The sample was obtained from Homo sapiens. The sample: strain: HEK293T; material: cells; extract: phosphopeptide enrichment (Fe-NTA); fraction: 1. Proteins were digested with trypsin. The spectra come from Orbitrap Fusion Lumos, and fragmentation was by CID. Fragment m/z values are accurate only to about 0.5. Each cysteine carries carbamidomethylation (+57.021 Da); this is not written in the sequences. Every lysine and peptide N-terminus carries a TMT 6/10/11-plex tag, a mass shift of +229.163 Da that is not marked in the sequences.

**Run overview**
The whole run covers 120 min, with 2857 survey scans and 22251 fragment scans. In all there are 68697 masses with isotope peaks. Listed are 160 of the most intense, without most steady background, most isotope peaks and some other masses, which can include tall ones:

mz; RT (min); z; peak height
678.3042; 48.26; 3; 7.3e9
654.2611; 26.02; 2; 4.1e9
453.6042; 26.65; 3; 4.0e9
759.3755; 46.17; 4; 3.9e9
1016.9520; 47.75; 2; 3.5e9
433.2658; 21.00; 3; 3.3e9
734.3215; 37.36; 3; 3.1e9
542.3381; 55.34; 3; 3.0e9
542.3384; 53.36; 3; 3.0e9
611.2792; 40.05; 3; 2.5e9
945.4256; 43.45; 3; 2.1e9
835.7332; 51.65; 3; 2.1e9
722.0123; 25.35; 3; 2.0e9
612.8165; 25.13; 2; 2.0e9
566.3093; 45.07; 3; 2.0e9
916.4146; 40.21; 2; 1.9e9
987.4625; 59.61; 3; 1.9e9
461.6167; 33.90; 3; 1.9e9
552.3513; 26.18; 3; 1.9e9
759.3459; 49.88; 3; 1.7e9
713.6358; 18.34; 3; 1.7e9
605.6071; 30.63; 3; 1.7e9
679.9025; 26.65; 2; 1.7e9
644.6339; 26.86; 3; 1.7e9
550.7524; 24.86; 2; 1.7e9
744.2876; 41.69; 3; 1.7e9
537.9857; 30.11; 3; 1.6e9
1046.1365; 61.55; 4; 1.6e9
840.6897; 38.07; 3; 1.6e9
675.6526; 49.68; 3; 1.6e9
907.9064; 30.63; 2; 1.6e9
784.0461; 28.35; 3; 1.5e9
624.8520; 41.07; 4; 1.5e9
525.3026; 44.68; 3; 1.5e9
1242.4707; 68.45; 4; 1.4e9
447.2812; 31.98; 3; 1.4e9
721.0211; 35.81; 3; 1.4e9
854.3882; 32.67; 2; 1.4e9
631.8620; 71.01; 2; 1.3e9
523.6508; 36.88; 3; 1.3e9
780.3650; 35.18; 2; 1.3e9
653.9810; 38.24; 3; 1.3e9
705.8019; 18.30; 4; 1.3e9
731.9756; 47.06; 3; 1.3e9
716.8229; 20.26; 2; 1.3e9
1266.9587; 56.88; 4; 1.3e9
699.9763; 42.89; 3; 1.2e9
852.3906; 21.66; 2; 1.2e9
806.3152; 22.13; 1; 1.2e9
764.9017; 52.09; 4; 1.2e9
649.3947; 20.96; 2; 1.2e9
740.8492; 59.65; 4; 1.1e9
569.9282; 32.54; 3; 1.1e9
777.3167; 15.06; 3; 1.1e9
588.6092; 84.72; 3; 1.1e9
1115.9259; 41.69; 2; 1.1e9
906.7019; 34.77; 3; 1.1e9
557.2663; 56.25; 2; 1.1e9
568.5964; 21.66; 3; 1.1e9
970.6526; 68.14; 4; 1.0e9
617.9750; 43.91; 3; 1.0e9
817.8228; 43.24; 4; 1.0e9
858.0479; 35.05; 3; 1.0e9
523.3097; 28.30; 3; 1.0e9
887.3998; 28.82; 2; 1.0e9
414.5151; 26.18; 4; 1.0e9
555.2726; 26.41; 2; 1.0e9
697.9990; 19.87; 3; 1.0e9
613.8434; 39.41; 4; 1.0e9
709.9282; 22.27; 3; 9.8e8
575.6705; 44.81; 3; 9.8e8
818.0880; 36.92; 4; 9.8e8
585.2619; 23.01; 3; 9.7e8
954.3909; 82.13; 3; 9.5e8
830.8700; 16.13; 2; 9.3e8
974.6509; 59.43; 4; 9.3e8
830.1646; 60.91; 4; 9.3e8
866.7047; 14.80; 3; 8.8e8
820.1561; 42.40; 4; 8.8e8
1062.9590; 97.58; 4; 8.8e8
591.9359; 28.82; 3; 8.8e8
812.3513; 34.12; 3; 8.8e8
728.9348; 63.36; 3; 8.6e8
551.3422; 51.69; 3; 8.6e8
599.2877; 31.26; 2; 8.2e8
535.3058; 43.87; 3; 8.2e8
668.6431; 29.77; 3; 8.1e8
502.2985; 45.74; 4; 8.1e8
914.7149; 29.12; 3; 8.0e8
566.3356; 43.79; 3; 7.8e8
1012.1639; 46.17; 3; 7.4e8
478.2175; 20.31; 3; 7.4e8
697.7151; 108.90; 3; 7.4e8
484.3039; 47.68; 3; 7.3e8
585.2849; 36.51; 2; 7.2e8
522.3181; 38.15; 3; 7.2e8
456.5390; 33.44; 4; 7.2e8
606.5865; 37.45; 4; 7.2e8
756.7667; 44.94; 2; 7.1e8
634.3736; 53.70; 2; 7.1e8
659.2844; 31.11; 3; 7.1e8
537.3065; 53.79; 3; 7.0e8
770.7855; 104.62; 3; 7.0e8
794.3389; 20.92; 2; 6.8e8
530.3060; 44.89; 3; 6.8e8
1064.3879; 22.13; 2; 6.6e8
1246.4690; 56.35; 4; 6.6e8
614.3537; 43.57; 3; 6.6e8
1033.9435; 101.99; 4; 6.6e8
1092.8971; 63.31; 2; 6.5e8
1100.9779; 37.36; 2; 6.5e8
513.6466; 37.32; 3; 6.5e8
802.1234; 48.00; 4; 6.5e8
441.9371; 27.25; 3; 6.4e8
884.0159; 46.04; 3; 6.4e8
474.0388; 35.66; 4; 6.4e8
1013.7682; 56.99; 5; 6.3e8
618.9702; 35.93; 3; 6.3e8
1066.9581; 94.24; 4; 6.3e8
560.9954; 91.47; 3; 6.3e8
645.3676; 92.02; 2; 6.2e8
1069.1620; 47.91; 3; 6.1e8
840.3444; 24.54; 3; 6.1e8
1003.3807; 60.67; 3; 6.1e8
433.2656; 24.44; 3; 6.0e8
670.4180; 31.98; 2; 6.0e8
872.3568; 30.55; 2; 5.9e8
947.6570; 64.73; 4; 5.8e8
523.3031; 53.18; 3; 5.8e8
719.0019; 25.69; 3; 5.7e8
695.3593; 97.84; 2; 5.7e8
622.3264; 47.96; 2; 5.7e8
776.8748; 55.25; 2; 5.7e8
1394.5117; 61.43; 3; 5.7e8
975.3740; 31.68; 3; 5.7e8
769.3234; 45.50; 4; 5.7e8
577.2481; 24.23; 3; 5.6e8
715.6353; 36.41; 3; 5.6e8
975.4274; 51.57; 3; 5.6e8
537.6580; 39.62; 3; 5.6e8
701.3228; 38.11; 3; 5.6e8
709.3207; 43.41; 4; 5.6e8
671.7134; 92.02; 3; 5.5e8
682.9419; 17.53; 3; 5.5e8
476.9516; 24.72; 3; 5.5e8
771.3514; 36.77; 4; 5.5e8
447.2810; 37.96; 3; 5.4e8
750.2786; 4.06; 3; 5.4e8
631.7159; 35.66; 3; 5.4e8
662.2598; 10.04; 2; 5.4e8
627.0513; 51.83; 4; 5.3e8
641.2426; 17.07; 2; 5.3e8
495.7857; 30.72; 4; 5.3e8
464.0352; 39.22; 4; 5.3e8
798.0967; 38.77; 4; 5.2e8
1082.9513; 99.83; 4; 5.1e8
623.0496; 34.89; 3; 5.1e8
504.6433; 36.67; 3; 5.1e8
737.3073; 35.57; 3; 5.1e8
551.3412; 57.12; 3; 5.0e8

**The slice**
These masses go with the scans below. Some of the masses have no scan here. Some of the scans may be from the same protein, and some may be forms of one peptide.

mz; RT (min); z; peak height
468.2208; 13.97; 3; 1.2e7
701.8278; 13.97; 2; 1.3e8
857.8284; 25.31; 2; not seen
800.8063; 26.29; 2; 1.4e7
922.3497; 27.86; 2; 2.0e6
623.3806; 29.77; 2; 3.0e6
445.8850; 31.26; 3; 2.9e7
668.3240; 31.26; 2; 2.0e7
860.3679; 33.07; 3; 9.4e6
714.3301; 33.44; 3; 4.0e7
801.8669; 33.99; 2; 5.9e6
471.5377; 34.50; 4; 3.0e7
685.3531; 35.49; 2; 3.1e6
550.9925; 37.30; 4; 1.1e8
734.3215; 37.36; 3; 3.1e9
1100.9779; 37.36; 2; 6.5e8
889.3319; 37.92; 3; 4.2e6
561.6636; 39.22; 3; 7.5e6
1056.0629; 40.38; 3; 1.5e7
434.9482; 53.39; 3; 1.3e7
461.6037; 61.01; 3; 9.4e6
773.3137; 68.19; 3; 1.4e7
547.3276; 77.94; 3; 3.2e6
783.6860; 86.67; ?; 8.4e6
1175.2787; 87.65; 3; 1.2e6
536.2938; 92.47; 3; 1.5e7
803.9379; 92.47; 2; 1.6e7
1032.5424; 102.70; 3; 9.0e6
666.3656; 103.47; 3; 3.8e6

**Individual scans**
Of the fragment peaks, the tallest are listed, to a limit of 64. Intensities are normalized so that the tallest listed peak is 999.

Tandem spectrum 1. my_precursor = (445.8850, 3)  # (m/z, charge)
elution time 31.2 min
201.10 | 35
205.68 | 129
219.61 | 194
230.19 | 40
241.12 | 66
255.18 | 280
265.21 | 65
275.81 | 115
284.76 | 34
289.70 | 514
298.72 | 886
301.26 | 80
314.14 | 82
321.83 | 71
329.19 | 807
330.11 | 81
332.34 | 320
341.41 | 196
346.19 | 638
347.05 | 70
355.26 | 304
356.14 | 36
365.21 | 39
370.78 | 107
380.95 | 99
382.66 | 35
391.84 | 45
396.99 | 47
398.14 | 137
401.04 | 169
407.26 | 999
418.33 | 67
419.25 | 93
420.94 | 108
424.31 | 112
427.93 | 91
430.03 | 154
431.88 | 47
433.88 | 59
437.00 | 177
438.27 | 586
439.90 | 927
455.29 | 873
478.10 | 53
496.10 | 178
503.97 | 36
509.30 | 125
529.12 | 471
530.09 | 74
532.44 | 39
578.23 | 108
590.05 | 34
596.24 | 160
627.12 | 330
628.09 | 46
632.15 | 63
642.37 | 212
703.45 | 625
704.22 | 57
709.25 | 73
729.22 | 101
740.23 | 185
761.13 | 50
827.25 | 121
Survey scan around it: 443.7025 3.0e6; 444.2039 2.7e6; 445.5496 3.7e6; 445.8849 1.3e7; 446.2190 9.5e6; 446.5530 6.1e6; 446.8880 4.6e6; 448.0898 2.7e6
Peaks accounted for: 219.61: b2++, 255.18: b3++, 265.21: y5-H3PO4++, 298.72: b4++, 301.26: b1, 314.14: y5++, 321.83: y6-H3PO4++, 329.19: y3, 346.19: b5-H2O++ or y9+++, 355.26: b5++, 365.21: y7-H3PO4++, 370.78: y6++, 398.14: y4-H3PO4, 420.94: b6++, 438.27: b2, 439.90: prec-H2O+++, 455.29: b7-H3PO4++, 478.10: y4-H2O, 496.10: y4, 509.30: b3 or y9-H2O++, 532.44: b9-H3PO4++, 578.23: b4-H2O, 596.24: b4, 627.12: y5, 628.09: y5 isotope, 709.25: b5, 740.23: y6, 827.25: y7
Potential peptides:
* AHASLMS[Phospho]PGR, probability 99%
From: Protein NPAT (NPAT, Q14207)

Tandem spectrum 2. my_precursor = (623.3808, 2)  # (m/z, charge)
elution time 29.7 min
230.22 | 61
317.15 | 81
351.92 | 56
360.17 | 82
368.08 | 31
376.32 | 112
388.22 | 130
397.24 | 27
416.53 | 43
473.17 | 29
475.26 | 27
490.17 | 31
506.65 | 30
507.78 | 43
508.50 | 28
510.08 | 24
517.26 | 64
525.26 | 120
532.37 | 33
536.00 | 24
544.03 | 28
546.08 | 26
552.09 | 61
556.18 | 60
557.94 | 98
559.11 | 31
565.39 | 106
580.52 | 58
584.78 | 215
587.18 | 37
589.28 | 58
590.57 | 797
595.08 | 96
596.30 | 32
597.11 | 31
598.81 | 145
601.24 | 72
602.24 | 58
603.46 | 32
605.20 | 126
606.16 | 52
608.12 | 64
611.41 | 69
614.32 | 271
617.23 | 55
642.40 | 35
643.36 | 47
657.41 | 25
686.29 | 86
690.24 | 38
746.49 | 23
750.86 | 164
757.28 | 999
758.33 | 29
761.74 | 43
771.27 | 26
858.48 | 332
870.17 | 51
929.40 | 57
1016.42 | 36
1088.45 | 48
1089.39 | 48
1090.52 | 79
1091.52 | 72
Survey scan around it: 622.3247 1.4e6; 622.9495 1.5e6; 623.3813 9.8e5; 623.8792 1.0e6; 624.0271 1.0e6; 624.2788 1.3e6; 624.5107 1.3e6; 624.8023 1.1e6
Peaks accounted for: 317.15: b1, 360.17: a2, 376.32: y1, 388.22: b2, 475.26: y2, 532.37: y3, 556.18: b4, 589.28: y4, 614.32: prec-H2O++, 657.41: b5, 686.29: a6, 771.27: b7, 858.48: y7, 929.40: y8
Potential peptides:
* SAPATGGVK, probability 98%
From: Histone H3.1 (H3C1, P68431) (or a close relative)

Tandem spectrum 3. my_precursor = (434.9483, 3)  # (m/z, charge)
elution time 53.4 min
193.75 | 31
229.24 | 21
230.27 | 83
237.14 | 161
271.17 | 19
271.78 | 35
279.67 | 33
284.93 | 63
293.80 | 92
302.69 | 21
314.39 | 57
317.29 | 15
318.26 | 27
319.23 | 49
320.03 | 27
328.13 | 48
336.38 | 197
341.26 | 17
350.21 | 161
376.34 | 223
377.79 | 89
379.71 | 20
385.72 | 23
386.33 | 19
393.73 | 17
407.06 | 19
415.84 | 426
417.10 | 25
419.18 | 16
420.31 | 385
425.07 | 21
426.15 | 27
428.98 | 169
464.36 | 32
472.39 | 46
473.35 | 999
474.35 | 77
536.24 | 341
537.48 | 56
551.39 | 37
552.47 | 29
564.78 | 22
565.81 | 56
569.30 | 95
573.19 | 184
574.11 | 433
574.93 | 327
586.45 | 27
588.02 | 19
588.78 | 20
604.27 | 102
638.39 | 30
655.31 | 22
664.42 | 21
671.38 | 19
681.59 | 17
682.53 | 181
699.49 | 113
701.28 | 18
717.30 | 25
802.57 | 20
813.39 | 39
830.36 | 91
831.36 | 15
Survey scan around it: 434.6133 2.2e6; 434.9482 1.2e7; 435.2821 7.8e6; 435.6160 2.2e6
Peaks accounted for: 193.75: b1++, 237.14: y2++, 293.80: b3++, 302.69: y3++, 350.21: b4++, 376.34: y1, 386.33: b1, 415.84: b5++, 428.98: prec-H2O+++, 464.36: b6++, 473.35: y2, 474.35: y2 isotope, 569.30: b3-NH3, 586.45: b3, 604.27: y3, 699.49: b4
Potential peptides:
* RVTIMPK, probability 80%
From: Histone H3.1 (H3C1, P68431) (or a close relative), if the peptide is right

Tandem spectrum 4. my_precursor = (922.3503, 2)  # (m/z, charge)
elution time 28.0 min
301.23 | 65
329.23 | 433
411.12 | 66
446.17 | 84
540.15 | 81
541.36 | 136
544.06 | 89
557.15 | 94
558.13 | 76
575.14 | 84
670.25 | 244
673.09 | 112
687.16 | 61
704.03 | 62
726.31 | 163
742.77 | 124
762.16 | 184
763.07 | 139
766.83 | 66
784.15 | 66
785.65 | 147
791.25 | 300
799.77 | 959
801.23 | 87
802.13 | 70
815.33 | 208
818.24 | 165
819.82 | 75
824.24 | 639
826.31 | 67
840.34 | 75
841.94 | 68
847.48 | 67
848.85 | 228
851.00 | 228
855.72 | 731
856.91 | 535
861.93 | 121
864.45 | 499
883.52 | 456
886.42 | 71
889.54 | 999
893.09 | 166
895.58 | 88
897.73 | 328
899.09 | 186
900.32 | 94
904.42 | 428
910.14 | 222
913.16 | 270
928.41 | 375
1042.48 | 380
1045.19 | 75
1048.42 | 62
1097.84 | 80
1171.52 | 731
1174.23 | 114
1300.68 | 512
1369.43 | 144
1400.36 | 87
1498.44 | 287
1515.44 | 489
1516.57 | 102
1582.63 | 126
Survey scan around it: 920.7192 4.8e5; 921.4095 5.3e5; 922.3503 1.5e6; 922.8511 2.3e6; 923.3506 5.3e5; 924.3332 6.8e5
Peaks accounted for: 301.23: a1, 329.23: b1, 446.17: y4-H3PO4, 541.36: b3, 544.06: y4, 575.14: y5-H3PO4, 670.25: b4, 673.09: y5, 784.15: y6-H2O, 818.24: y7-H3PO4, 913.16: prec-H2O++, 928.41: b6, 1042.48: b7, 1045.19: y8, 1171.52: b8, 1174.23: y9, 1300.68: b9, 1400.36: y11-H2O, 1498.44: y12-NH3, 1515.44: y12, 1516.57: y12 isotope, 1582.63: b11
Potential peptides:
* VPDEEENEES[Phospho]DNE, probability 99%
From: DNA topoisomerase 2-alpha (TOP2A, P11388)

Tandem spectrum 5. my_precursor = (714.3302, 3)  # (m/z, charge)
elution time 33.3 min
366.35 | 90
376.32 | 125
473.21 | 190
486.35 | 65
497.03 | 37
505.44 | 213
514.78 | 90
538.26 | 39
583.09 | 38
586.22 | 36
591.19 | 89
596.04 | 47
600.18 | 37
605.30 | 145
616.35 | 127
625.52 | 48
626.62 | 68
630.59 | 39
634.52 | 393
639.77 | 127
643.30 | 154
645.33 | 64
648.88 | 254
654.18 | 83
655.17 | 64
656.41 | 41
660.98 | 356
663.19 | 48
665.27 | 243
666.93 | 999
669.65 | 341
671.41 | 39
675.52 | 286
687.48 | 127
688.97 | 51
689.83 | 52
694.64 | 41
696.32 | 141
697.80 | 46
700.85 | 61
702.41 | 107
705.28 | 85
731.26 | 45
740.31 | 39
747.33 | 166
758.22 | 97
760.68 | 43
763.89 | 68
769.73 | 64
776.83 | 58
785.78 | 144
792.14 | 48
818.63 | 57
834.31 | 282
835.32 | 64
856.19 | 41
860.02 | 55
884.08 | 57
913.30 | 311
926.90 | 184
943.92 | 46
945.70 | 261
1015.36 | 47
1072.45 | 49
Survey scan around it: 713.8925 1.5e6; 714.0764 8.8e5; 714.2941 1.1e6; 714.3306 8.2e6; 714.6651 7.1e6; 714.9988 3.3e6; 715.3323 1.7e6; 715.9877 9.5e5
Peaks accounted for: 376.32: y1, 473.21: b3, 505.44: y2, 514.78: y7++, 605.30: b10-H3PO4++, 616.35: y3-H2O, 634.52: y3, 643.30: b5-H3PO4 or y9++, 648.88: b11-H3PO4++, 654.18: b10++, 697.80: b11++, 700.85: y10++, 705.28: b12-H3PO4++, 747.33: y4, 758.22: b6-H3PO4, 785.78: y12-H3PO4++, 834.31: y5 or b14-H3PO4++, 856.19: b6, 1015.36: b8-H3PO4, 1072.45: b9-H3PO4
Potential peptides:
* AGDTS[Phospho]DQEGHSLEEK, probability 80%
* AGDT[Phospho]SDQEGHSLEEK, probability 20%
From: ETS-related transcription factor Elf-4 (ELF4, Q99607)

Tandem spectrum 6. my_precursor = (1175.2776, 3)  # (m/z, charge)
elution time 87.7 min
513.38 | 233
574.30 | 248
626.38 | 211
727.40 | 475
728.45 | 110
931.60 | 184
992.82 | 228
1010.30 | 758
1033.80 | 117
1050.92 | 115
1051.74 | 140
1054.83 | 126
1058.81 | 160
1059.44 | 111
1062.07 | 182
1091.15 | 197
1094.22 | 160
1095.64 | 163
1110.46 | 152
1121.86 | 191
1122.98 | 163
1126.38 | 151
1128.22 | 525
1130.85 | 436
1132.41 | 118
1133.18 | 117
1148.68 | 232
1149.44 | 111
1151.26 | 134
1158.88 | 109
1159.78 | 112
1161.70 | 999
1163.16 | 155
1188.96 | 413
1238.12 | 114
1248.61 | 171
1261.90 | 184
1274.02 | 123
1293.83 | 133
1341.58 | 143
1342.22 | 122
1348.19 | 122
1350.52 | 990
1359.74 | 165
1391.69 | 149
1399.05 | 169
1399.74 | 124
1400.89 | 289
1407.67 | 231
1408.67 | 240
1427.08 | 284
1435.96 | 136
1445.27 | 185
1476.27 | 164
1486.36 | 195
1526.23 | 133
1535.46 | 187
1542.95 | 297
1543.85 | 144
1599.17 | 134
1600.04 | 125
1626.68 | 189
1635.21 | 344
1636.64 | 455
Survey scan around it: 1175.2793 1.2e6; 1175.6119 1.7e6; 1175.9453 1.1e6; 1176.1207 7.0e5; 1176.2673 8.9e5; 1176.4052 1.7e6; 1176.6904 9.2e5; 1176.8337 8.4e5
Peaks accounted for: 513.38: b3, 574.30: y3, 626.38: b4, 727.40: b5, 728.45: b5 isotope, 931.60: y4, 1010.30: b18-H3PO4++ or y14-H3PO4++, 1059.44: b18++ or y14++, 1161.70: y6, 1248.61: y7, 1350.52: y21++, 1399.05: y22++, 1407.67: b13, 1408.67: b13 isotope
Potential peptides:
* LLGLTPPEGGAGDRS[Phospho]EEEASSTEKPTK, probability 55%
* LLGLTPPEGGAGDRSEEEASS[Phospho]TEKPTK, probability 25%
* LLGLTPPEGGAGDRSEEEAS[Phospho]STEKPTK, probability 20%
From: Nucleolar protein 12 (NOL12, Q9UGY1)

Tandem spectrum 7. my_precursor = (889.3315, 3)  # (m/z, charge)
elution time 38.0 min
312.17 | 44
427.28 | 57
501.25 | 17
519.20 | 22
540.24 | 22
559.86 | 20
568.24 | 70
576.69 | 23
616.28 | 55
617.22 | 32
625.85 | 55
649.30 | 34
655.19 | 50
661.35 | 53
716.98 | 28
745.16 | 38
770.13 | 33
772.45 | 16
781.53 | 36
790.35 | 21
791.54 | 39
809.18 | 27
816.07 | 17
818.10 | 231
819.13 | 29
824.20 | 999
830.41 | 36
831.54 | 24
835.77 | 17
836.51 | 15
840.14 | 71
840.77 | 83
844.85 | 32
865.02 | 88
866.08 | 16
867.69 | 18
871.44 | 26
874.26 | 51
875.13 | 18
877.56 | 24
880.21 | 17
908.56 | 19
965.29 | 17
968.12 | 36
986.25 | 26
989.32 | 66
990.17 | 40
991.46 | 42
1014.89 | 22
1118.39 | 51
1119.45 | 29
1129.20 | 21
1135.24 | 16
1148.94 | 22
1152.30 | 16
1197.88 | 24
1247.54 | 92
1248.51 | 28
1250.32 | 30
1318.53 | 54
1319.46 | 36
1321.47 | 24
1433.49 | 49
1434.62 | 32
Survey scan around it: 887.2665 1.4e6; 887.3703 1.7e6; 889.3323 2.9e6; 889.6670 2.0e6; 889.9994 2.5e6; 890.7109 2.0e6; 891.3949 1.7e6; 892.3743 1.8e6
Peaks accounted for: 312.17: y2, 501.25: b3, 540.24: y4, 568.24: y9-H3PO4++, 616.28: b4, 625.85: y10-H3PO4++, 655.19: y5, 661.35: y11-H3PO4++, 745.16: b5, 770.13: y6, 790.35: y13-H3PO4++, 809.18: b13-H3PO4++, 874.26: b6, 875.13: b6 isotope, 989.32: b7, 990.17: b7 isotope, 1014.89: b16-H3PO4++, 1118.39: b8, 1119.45: b8 isotope, 1135.24: y9-H3PO4, 1247.54: b9, 1248.51: b9 isotope, 1250.32: y10-H3PO4, 1318.53: b10, 1319.46: b10 isotope, 1321.47: y11-H3PO4, 1433.49: b11, 1434.62: b11 isotope
Potential peptides:
* GTLDEEDEEADS[Phospho]DT[Phospho]DDIDHR, probability 99%
From: GPN-loop GTPase 1 (GPN1, Q9HCN4)

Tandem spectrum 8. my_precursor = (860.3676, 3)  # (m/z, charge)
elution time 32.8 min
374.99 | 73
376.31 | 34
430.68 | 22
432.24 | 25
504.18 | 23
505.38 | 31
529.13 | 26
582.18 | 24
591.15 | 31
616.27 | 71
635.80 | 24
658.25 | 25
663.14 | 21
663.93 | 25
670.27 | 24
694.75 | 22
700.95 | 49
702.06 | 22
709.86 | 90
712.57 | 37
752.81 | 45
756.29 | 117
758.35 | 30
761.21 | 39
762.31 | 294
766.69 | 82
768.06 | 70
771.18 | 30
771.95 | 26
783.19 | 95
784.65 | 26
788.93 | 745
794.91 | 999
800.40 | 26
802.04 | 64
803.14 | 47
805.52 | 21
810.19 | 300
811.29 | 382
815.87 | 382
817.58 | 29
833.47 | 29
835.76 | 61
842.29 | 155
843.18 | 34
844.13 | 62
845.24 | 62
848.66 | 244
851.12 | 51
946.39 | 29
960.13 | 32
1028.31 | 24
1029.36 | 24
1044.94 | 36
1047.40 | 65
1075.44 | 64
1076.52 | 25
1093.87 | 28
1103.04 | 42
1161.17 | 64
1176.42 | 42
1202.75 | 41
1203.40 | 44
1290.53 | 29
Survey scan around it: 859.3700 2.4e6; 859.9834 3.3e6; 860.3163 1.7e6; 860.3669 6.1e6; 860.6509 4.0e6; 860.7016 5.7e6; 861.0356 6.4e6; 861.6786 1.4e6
Peaks accounted for: 374.99: y3, 504.18: y4, 591.15: y5, 616.27: b4, 709.86: b11++, 752.81: y13++, 766.69: b12++, 810.19: b13++, 842.29: b6-NH3, 843.18: b6-NH3 isotope, 946.39: b7, 960.13: y8, 1075.44: b8, 1076.52: b8 isotope, 1161.17: y10, 1176.42: b9, 1290.53: b10
Potential peptides:
* SSLVNESETNQNSSS[Phospho]DSEAER, probability 40%
* SSLVNESETNQNSS[Phospho]SDSEAER, probability 35%
* SSLVNESETNQNSSSDS[Phospho]EAER, probability 10%
From: Transcription factor 7-like 2 (TCF7L2, Q9NQB0)

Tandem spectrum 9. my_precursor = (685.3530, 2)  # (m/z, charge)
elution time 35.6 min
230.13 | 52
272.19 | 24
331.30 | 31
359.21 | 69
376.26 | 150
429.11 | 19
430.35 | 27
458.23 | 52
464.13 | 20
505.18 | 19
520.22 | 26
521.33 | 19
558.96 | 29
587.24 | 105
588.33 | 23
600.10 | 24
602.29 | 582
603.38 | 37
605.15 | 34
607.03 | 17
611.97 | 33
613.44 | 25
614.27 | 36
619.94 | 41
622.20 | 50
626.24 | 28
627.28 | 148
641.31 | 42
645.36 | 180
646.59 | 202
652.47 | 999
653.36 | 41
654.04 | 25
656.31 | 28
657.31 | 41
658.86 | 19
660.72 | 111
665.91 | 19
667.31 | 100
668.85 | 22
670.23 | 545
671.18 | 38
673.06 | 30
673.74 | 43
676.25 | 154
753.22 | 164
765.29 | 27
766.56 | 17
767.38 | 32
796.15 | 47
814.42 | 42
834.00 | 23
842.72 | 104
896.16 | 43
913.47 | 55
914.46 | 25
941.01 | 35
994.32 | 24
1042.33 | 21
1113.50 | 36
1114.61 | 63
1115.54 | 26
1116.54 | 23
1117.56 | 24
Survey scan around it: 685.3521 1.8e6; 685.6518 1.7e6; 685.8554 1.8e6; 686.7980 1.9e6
Peaks accounted for: 331.30: a1, 376.26: y1, 430.35: a2, 458.23: b2, 505.18: y2, 587.24: b3, 588.33: b3 isotope, 602.29: y3, 603.38: y3 isotope, 670.23: b4-H3PO4, 671.18: b4-H3PO4 isotope, 676.25: prec-H2O++, 765.29: y4-H2O, 767.38: b5-H3PO4, 814.42: y5-H3PO4, 913.47: y6-H3PO4, 914.46: y6-H3PO4 isotope, 994.32: b6
Potential peptides:
* EVET[Phospho]PEK, probability 99%
From: Serine/threonine-protein kinase tousled-like 2 (TLK2, Q86UE8)

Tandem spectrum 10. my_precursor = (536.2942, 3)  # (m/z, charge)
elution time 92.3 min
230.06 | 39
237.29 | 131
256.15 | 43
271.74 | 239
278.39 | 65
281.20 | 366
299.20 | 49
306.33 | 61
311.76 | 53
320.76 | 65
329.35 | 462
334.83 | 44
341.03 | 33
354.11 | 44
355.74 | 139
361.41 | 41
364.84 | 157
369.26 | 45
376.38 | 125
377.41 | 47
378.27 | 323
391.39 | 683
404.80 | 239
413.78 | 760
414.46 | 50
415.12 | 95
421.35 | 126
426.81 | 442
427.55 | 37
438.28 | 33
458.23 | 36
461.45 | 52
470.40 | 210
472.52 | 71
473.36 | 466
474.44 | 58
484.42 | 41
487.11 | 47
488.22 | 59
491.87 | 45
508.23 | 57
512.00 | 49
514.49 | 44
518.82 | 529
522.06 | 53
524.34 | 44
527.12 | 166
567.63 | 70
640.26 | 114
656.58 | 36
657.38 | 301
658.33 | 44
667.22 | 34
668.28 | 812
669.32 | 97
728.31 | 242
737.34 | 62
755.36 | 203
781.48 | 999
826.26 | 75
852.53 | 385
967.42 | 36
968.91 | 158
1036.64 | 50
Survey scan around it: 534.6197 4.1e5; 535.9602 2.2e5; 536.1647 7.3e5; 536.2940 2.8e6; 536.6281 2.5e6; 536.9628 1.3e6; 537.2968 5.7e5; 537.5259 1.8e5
Peaks accounted for: 237.29: y2++, 271.74: y3-H3PO4++, 320.76: y3++, 329.35: y4-H3PO4++, 364.84: y5-H3PO4++, 376.38: y1, 378.27: y4++, 391.39: b5++, 404.80: y5-H2O++, 413.78: y5++, 421.35: y6-H3PO4++, 426.81: b6++, 458.23: b2, 470.40: y6++, 473.36: y2, 474.44: y2 isotope, 484.42: b7++, 518.82: b8-H3PO4++, 527.12: y7++, 640.26: y3, 657.38: y4-H3PO4, 658.33: y4-H3PO4 isotope, 668.28: b4, 669.32: b4 isotope, 737.34: y4-H2O, 755.36: y4, 781.48: b5, 852.53: b6, 1036.64: b8-H3PO4
Potential peptides:
* MPPLIADS[Phospho]PK, probability 99%
From: 5'-AMP-activated protein kinase catalytic subunit alpha-2 (PRKAA2, P54646)

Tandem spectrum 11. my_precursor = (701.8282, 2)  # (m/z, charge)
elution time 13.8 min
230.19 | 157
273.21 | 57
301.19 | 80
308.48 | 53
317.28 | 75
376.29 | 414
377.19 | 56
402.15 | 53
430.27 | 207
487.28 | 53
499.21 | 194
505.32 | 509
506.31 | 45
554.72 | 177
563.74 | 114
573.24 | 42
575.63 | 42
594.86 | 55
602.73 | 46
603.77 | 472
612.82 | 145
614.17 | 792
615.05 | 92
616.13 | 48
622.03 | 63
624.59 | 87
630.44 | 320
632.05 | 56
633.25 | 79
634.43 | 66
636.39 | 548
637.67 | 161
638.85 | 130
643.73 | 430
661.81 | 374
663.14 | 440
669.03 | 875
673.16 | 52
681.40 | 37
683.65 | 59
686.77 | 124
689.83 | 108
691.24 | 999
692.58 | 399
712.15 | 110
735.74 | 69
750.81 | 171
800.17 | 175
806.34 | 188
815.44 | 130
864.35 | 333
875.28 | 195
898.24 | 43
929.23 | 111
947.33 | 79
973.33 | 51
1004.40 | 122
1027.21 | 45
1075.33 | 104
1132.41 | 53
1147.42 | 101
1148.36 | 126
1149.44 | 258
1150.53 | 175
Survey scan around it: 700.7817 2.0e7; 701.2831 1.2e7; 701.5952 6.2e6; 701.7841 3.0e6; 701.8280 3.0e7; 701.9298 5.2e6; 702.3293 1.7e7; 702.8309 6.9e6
Peaks accounted for: 273.21: a1, 301.19: b1, 376.29: y1, 377.19: y1 isotope, 402.15: a2, 430.27: b2, 499.21: b3-H3PO4, 505.32: y2, 506.31: y2 isotope, 691.24: y4, 692.58: prec-H2O++, 712.15: b4, 806.34: y5, 898.24: b6, 973.33: y6, 1004.40: y7-H3PO4
Potential peptides:
* AES[Phospho]DGEEK, probability 99%
From: Small subunit processome component 20 homolog (UTP20, O75691)

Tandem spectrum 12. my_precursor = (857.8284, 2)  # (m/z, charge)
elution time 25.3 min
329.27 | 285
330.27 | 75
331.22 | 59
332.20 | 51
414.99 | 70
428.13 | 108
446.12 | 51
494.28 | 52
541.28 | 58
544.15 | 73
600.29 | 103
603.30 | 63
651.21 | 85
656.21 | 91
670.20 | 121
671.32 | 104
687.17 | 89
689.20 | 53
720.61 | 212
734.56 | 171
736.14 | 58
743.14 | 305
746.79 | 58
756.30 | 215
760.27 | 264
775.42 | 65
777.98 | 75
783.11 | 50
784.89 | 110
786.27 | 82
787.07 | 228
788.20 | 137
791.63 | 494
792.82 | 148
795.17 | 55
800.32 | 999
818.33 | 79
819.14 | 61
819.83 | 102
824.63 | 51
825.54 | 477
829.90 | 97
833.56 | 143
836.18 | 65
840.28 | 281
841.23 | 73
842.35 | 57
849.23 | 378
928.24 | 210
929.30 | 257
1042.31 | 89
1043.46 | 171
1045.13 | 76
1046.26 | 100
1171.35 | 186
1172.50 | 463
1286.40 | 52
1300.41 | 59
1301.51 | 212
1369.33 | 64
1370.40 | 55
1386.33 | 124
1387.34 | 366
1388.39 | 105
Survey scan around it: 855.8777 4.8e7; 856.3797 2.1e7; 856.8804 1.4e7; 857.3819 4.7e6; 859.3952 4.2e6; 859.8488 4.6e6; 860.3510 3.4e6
Relative to scan 4, this peptide measures about 129.04 Da lighter. Recurring here: that scan's b1, b3, b4, b6, b7, b8 and b9. Shifted by that mass: that scan's y4 to 414.99 (y3 here), y5 to 544.15 (y4 here), y9 to 1045.13 (y8 here), y12 to 1386.33 (y11 here).
Peaks accounted for: 329.27: b1, 414.99: y3, 446.12: y4-H3PO4, 541.28: b3, 544.15: y4, 670.20: b4, 689.20: y6-H3PO4, 787.07: y6, 788.20: y6 isotope, 928.24: b6, 1042.31: b7, 1045.13: y8, 1171.35: b8, 1300.41: b9, 1386.33: y11
Potential peptides:
* VPDEEENEES[Phospho]DN, probability 99%
From: DNA topoisomerase 2-alpha (TOP2A, P11388)

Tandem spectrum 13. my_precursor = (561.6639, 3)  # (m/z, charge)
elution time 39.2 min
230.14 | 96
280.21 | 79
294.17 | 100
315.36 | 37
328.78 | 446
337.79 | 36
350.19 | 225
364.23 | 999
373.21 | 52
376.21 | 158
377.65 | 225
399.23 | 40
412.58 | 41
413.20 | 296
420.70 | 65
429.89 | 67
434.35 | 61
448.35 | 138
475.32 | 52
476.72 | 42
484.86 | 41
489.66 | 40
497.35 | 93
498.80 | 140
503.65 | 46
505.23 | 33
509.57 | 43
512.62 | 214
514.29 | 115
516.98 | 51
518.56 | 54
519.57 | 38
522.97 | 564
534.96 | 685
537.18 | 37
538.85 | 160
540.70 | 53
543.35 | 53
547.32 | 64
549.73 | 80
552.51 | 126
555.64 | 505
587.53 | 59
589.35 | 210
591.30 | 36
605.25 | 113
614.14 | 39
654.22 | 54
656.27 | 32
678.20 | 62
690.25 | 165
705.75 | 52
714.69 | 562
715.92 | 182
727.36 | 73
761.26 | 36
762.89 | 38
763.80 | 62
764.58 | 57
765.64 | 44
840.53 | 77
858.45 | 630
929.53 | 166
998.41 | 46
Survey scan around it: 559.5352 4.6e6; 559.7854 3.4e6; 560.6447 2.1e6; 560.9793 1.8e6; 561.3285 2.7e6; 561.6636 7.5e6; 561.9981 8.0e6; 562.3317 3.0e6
Compared with scan 2, the neutral mass is about 437.22 Da heavier. Recurring here: scan 2's y1, y2, y4, y7 and y8.
Peaks accounted for: 294.17: b1++, 328.78: b2-H3PO4++, 364.23: b3-H3PO4++, 376.21: y1, 377.65: b2++, 413.20: b3++ or b4-H3PO4++, 429.89: y7++, 448.35: b5-H3PO4++, 475.32: y2, 497.35: b5++, 498.80: b6-H3PO4++, 514.29: y3-H2O, 538.85: b6-H2O++, 555.64: prec-H2O+++, 589.35: y4, 605.25: b8++ or b9-H3PO4++, 690.25: y5, 727.36: b3-H3PO4, 858.45: y7, 929.53: y8
Potential peptides:
* KS[Phospho]APATGGVK, probability 99%
From: Histone H3.1 (H3C1, P68431) (or a close relative)

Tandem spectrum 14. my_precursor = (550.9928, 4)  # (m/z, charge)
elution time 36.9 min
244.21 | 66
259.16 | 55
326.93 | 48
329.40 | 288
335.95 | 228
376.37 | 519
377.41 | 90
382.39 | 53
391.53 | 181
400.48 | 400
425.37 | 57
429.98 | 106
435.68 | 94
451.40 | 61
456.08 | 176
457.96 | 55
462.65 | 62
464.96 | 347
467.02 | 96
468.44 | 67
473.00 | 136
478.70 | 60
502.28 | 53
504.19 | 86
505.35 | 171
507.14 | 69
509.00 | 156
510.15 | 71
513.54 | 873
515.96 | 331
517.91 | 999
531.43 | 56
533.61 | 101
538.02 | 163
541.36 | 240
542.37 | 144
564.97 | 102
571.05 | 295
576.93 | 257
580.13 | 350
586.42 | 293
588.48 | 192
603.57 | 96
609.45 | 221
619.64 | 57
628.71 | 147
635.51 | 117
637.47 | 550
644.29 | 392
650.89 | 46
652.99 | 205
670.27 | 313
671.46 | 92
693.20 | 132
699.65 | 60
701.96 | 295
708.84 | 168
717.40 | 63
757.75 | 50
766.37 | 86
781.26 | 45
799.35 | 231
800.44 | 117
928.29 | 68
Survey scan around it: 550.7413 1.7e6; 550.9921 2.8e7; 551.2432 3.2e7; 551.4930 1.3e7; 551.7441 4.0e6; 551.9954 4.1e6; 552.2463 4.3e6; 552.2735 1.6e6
Against scan 4, the neutral mass is about 357.26 Da heavier. Recurring here: that scan's b1, b3 and b4.
Peaks accounted for: 329.40: b1, 376.37: y1, 377.41: y1 isotope, 400.48: b5++, 451.40: y5++, 464.96: b6++, 505.35: y2, 515.96: y6++, 531.43: y7-H3PO4++, 541.36: b3, 580.13: y7++, 586.42: b8++, 588.48: y8-H3PO4++, 637.47: y8++, 650.89: b9++, 652.99: y9-H3PO4++, 670.27: b4, 671.46: b4 isotope, 701.96: y9++, 766.37: y10++, 799.35: b5, 800.44: b5 isotope
Potential peptides:
* VPDEEENEES[Phospho]DNEK, probability 99%
From: DNA topoisomerase 2-alpha (TOP2A, P11388)

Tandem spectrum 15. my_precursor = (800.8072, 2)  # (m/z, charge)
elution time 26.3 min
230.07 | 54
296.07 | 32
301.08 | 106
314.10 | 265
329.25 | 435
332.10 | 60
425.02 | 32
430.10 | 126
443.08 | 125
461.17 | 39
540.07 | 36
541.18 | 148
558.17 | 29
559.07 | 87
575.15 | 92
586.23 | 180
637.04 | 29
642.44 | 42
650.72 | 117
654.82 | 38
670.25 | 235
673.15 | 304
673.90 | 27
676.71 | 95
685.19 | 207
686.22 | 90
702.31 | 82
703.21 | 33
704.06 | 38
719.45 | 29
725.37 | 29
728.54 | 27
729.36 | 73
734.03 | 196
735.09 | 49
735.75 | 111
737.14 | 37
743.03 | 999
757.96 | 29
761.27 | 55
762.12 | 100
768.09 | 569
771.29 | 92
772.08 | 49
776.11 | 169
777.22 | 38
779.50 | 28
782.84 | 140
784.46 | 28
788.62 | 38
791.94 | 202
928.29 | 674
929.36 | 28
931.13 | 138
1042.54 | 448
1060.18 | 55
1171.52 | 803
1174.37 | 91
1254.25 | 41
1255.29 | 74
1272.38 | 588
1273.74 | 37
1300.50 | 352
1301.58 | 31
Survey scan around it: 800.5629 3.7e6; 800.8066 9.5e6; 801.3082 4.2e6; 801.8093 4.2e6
Compared with scan 12, the neutral mass is about 114.04 Da lighter. The peaks in common include scan 12's b1, b4, b6, b7, b8 and b9. Shifted by that mass: that scan's y3 to 301.08 (y2 here), y4 to 430.10 (y3 here), y6 to 673.15 (y5 here), y8 to 931.13 (y7 here), y11 to 1272.38 (y10 here).
Peaks accounted for: 301.08: y2, 329.25: b1, 332.10: y3-H3PO4, 430.10: y3, 461.17: y4-H3PO4, 541.18: b3 or y4-H2O, 559.07: y4, 575.15: y5-H3PO4, 642.44: a4, 670.25: b4, 673.15: y5, 704.06: y6-H3PO4, 791.94: prec-H2O++, 928.29: b6, 929.36: b6 isotope, 931.13: y7, 1042.54: b7, 1060.18: y8, 1171.52: b8, 1174.37: y10-H3PO4, 1254.25: y10-H2O, 1255.29: y10-NH3, 1272.38: y10, 1300.50: b9, 1301.58: b9 isotope
Potential peptides:
* VPDEEENEES[Phospho]D, probability 99%
From: DNA topoisomerase 2-alpha (TOP2A, P11388)

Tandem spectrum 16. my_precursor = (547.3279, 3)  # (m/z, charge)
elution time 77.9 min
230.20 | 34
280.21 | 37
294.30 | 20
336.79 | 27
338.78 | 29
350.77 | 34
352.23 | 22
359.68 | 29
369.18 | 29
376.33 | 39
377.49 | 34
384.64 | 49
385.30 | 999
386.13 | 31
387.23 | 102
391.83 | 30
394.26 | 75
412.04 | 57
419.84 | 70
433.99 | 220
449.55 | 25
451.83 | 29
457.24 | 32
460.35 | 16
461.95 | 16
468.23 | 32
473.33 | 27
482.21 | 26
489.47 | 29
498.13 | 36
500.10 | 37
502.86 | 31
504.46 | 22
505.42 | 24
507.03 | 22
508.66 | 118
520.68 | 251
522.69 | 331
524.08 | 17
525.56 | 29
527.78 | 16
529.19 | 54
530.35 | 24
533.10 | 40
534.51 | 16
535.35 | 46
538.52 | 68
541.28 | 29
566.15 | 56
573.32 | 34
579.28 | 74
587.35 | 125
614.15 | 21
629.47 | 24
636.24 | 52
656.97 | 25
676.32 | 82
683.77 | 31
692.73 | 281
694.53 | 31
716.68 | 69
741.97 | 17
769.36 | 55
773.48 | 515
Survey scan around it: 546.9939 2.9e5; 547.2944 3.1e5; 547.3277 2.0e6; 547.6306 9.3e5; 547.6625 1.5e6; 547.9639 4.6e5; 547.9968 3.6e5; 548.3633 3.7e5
Peaks accounted for: 369.18: y3, 385.30: b3-H3PO4++, 387.23: y7++, 433.99: b4-H3PO4++, 522.69: b5-H2O++ or b5-NH3++, 579.28: y5, 587.35: b1, 676.32: y6, 773.48: y7
Potential peptides:
* KLS[Phospho]PPPLPPR, probability 70%
From: Phosphatidylinositol 4-phosphate 3-kinase C2 domain-containing subunit beta (PIK3C2B, O00750), if the peptide is right

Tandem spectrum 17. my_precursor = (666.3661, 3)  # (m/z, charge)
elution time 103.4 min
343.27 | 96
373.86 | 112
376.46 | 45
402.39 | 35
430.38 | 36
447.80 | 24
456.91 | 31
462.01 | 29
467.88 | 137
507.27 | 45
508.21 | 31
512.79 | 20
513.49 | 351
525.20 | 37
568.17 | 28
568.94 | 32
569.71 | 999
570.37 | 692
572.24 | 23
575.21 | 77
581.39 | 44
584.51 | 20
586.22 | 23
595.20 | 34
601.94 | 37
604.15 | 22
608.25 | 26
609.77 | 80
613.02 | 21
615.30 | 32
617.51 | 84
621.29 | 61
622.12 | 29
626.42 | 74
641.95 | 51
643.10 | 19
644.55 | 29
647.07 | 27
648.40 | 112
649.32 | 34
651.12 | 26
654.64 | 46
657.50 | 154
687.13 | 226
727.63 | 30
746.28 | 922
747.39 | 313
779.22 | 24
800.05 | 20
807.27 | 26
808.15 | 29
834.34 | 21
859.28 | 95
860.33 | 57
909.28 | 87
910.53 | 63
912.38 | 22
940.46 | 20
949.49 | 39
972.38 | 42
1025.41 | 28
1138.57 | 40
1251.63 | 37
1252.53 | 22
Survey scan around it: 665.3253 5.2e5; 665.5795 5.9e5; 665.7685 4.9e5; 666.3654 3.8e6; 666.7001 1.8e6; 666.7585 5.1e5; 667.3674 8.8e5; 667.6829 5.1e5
Peaks accounted for: 343.27: b1, 373.86: y6++, 430.38: y7++, 513.49: b7++, 569.71: b8++, 617.51: b9-H2O++, 626.42: b9++, 648.40: y6-H3PO4 or b4-NH3, 746.28: y6, 747.39: y6 isotope, 859.28: y7, 860.33: y7 isotope, 912.38: b6, 972.38: y8, 1025.41: b7, 1138.57: b8, 1251.63: b9, 1252.53: b9 isotope
Potential peptides:
* LPPQSCLLLPPT[Phospho]PVR, probability 99%
From: Small subunit processome component 20 homolog (UTP20, O75691)

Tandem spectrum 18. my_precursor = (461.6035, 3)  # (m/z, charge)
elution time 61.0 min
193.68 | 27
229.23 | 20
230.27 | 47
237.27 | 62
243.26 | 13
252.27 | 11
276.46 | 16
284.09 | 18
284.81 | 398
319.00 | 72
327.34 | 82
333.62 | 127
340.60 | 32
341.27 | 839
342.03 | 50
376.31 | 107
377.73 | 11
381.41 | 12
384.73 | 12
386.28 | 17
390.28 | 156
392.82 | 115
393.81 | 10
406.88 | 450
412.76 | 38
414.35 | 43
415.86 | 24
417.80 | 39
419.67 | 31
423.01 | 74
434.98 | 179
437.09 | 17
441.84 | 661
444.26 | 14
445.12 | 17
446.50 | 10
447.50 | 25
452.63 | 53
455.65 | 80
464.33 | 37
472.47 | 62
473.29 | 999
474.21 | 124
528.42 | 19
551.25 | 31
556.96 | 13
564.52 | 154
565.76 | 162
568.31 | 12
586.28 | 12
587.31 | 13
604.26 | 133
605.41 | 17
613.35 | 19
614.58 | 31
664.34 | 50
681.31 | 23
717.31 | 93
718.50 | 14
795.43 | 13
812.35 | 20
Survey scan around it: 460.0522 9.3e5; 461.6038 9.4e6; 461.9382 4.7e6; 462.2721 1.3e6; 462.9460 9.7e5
Peaks accounted for: 193.68: b1++, 237.27: y2++, 284.81: b3-H3PO4++, 333.62: b3++, 341.27: b4-H3PO4++, 376.31: y1, 390.28: b4++, 406.88: b5-H3PO4++, 473.29: y2, 474.21: y2 isotope, 604.26: y3, 605.41: y3 isotope, 681.31: b4-H3PO4, 717.31: y4, 718.50: y4 isotope
Potential peptides:
* RVT[Phospho]IMPK, probability 99%
From: Histone H3.1 (H3C1, P68431) (or a close relative)

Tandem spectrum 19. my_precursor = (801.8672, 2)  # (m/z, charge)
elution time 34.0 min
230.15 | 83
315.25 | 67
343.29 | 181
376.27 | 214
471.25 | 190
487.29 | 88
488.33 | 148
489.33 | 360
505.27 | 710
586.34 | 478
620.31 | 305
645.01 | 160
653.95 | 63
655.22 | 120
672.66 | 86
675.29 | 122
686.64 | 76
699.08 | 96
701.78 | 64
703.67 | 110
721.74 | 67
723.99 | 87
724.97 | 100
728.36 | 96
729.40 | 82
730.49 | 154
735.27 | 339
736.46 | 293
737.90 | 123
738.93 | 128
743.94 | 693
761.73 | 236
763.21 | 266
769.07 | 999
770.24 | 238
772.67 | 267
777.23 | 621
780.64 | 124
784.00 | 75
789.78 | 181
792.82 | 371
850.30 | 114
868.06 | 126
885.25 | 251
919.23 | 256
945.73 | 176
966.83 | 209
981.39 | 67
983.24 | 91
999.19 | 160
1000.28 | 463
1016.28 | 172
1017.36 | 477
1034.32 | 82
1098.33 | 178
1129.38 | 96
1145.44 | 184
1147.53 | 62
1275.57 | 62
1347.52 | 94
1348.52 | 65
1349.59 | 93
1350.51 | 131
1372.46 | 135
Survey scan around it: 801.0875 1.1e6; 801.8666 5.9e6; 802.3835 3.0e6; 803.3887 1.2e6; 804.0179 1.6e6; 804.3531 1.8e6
Peaks accounted for: 376.27: y1, 487.29: y2-H2O, 488.33: y2-NH3, 505.27: y2, 655.22: y3-NH3, 769.07: y4, 770.24: y4 isotope, 792.82: prec-H2O++, 1000.28: b6-H3PO4, 1098.33: b6, 1129.38: b7-H3PO4
Potential peptides:
* M[Oxidation]YLT[Phospho]PS[Phospho]EK, probability 70%
* M[Oxidation]Y[Phospho]LTPS[Phospho]EK, probability 20%
* M[Oxidation]Y[Phospho]LT[Phospho]PSEK, probability 5%
From: Cytoplasmic FMR1-interacting protein 1 (CYFIP1, Q7L576) (or a close relative)

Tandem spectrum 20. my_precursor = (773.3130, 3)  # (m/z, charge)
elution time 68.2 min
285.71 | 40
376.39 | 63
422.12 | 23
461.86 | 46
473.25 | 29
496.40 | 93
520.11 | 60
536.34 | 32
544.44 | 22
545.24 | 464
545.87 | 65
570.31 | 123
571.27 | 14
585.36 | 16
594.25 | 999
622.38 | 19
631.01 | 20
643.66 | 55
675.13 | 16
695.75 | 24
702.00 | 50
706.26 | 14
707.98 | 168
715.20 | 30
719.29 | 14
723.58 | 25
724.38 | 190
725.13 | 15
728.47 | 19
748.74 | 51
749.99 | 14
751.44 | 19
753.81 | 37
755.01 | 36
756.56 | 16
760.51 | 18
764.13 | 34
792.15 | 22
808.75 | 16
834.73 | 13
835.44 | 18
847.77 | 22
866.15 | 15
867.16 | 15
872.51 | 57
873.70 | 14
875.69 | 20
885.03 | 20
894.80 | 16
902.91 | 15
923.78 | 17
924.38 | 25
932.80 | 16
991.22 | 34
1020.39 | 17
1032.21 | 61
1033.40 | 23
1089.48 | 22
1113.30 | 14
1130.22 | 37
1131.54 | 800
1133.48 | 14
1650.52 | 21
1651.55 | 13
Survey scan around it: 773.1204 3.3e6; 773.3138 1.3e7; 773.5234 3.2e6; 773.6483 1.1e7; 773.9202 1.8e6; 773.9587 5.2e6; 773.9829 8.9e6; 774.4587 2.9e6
Peaks accounted for: 285.71: y3++, 376.39: y1, 473.25: y2, 496.40: y7-H3PO4++, 545.24: y8-H3PO4++ or y7++, 570.31: y3, 571.27: y3 isotope, 594.25: y8++, 643.66: y9++, 847.77: y13-H3PO4++, 1032.21: b6, 1089.48: y8-H3PO4, 1131.54: b7, 1650.52: b12-H3PO4, 1651.55: b12-H3PO4 isotope
Potential peptides:
* T[Phospho]DDEDFVPS[Phospho]DAS[Phospho]PPK, probability 85%
From: DNA topoisomerase 2-alpha (TOP2A, P11388)

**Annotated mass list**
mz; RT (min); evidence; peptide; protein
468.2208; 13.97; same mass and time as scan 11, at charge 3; AES[Phospho]DGEEK; UTP20
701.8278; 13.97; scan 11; AES[Phospho]DGEEK; UTP20
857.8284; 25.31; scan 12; VPDEEENEES[Phospho]DN; TOP2A
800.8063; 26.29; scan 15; VPDEEENEES[Phospho]D; TOP2A
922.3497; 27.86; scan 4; VPDEEENEES[Phospho]DNE; TOP2A
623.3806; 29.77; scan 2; SAPATGGVK; H3C1 (or a close relative)
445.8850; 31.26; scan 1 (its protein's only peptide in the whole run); AHASLMS[Phospho]PGR; NPAT (rests on one peptide)
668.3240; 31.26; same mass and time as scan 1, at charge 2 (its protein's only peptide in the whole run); AHASLMS[Phospho]PGR; NPAT (rests on one peptide)
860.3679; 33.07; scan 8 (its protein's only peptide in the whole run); SSLVNESETNQNSSS[Phospho]DSEAER (site uncertain); TCF7L2 (rests on one peptide)
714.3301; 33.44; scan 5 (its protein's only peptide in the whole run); AGDTS[Phospho]DQEGHSLEEK (site uncertain); ELF4 (rests on one peptide)
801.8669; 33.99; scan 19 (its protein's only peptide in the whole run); M[Oxidation]YLT[Phospho]PS[Phospho]EK (site uncertain); CYFIP1 (or a close relative) (rests on one peptide)
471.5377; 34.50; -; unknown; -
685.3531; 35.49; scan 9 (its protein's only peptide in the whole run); EVET[Phospho]PEK; TLK2 (rests on one peptide)
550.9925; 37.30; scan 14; VPDEEENEES[Phospho]DNEK; TOP2A
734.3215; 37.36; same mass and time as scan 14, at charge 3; VPDEEENEES[Phospho]DNEK; TOP2A
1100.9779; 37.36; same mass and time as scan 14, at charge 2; VPDEEENEES[Phospho]DNEK; TOP2A
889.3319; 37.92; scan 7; GTLDEEDEEADS[Phospho]DT[Phospho]DDIDHR; GPN1
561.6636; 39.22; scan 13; KS[Phospho]APATGGVK; H3C1 (or a close relative)
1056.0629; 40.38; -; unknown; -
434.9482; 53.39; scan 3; RVTIMPK (uncertain); H3C1 (or a close relative), if the peptide is right
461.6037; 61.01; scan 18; RVT[Phospho]IMPK; H3C1 (or a close relative)
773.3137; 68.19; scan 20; T[Phospho]DDEDFVPS[Phospho]DAS[Phospho]PPK; TOP2A
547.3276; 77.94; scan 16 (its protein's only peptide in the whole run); KLS[Phospho]PPPLPPR (uncertain); PIK3C2B, if the peptide is right (rests on one peptide)
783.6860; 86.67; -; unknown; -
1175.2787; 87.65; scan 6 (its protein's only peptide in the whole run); LLGLTPPEGGAGDRS[Phospho]EEEASSTEKPTK (site uncertain); NOL12 (rests on one peptide)
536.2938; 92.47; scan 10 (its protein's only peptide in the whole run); MPPLIADS[Phospho]PK; PRKAA2 (rests on one peptide)
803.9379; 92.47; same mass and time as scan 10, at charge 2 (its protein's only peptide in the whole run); MPPLIADS[Phospho]PK; PRKAA2 (rests on one peptide)
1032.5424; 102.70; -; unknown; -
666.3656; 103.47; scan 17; LPPQSCLLLPPT[Phospho]PVR; UTP20

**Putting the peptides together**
- Scans 2, 13 and 18: 3 peptides of Histone H3.1 (H3C1, P68431). These scans cover residues 28-37 and 117-123 of its 136 residues. Each could also come from a close relative. Scan 3 may belong here too.
- Scans 4, 12, 14, 15 and 20: 5 peptides of DNA topoisomerase 2-alpha (TOP2A, P11388). These scans cover residues 1097-1110 and 1343-1357 of its 1531 residues.
- Scans 11 and 17: 2 peptides of Small subunit processome component 20 homolog (UTP20, O75691). These scans cover residues 2053-2067 and 2599-2606 of its 2785 residues.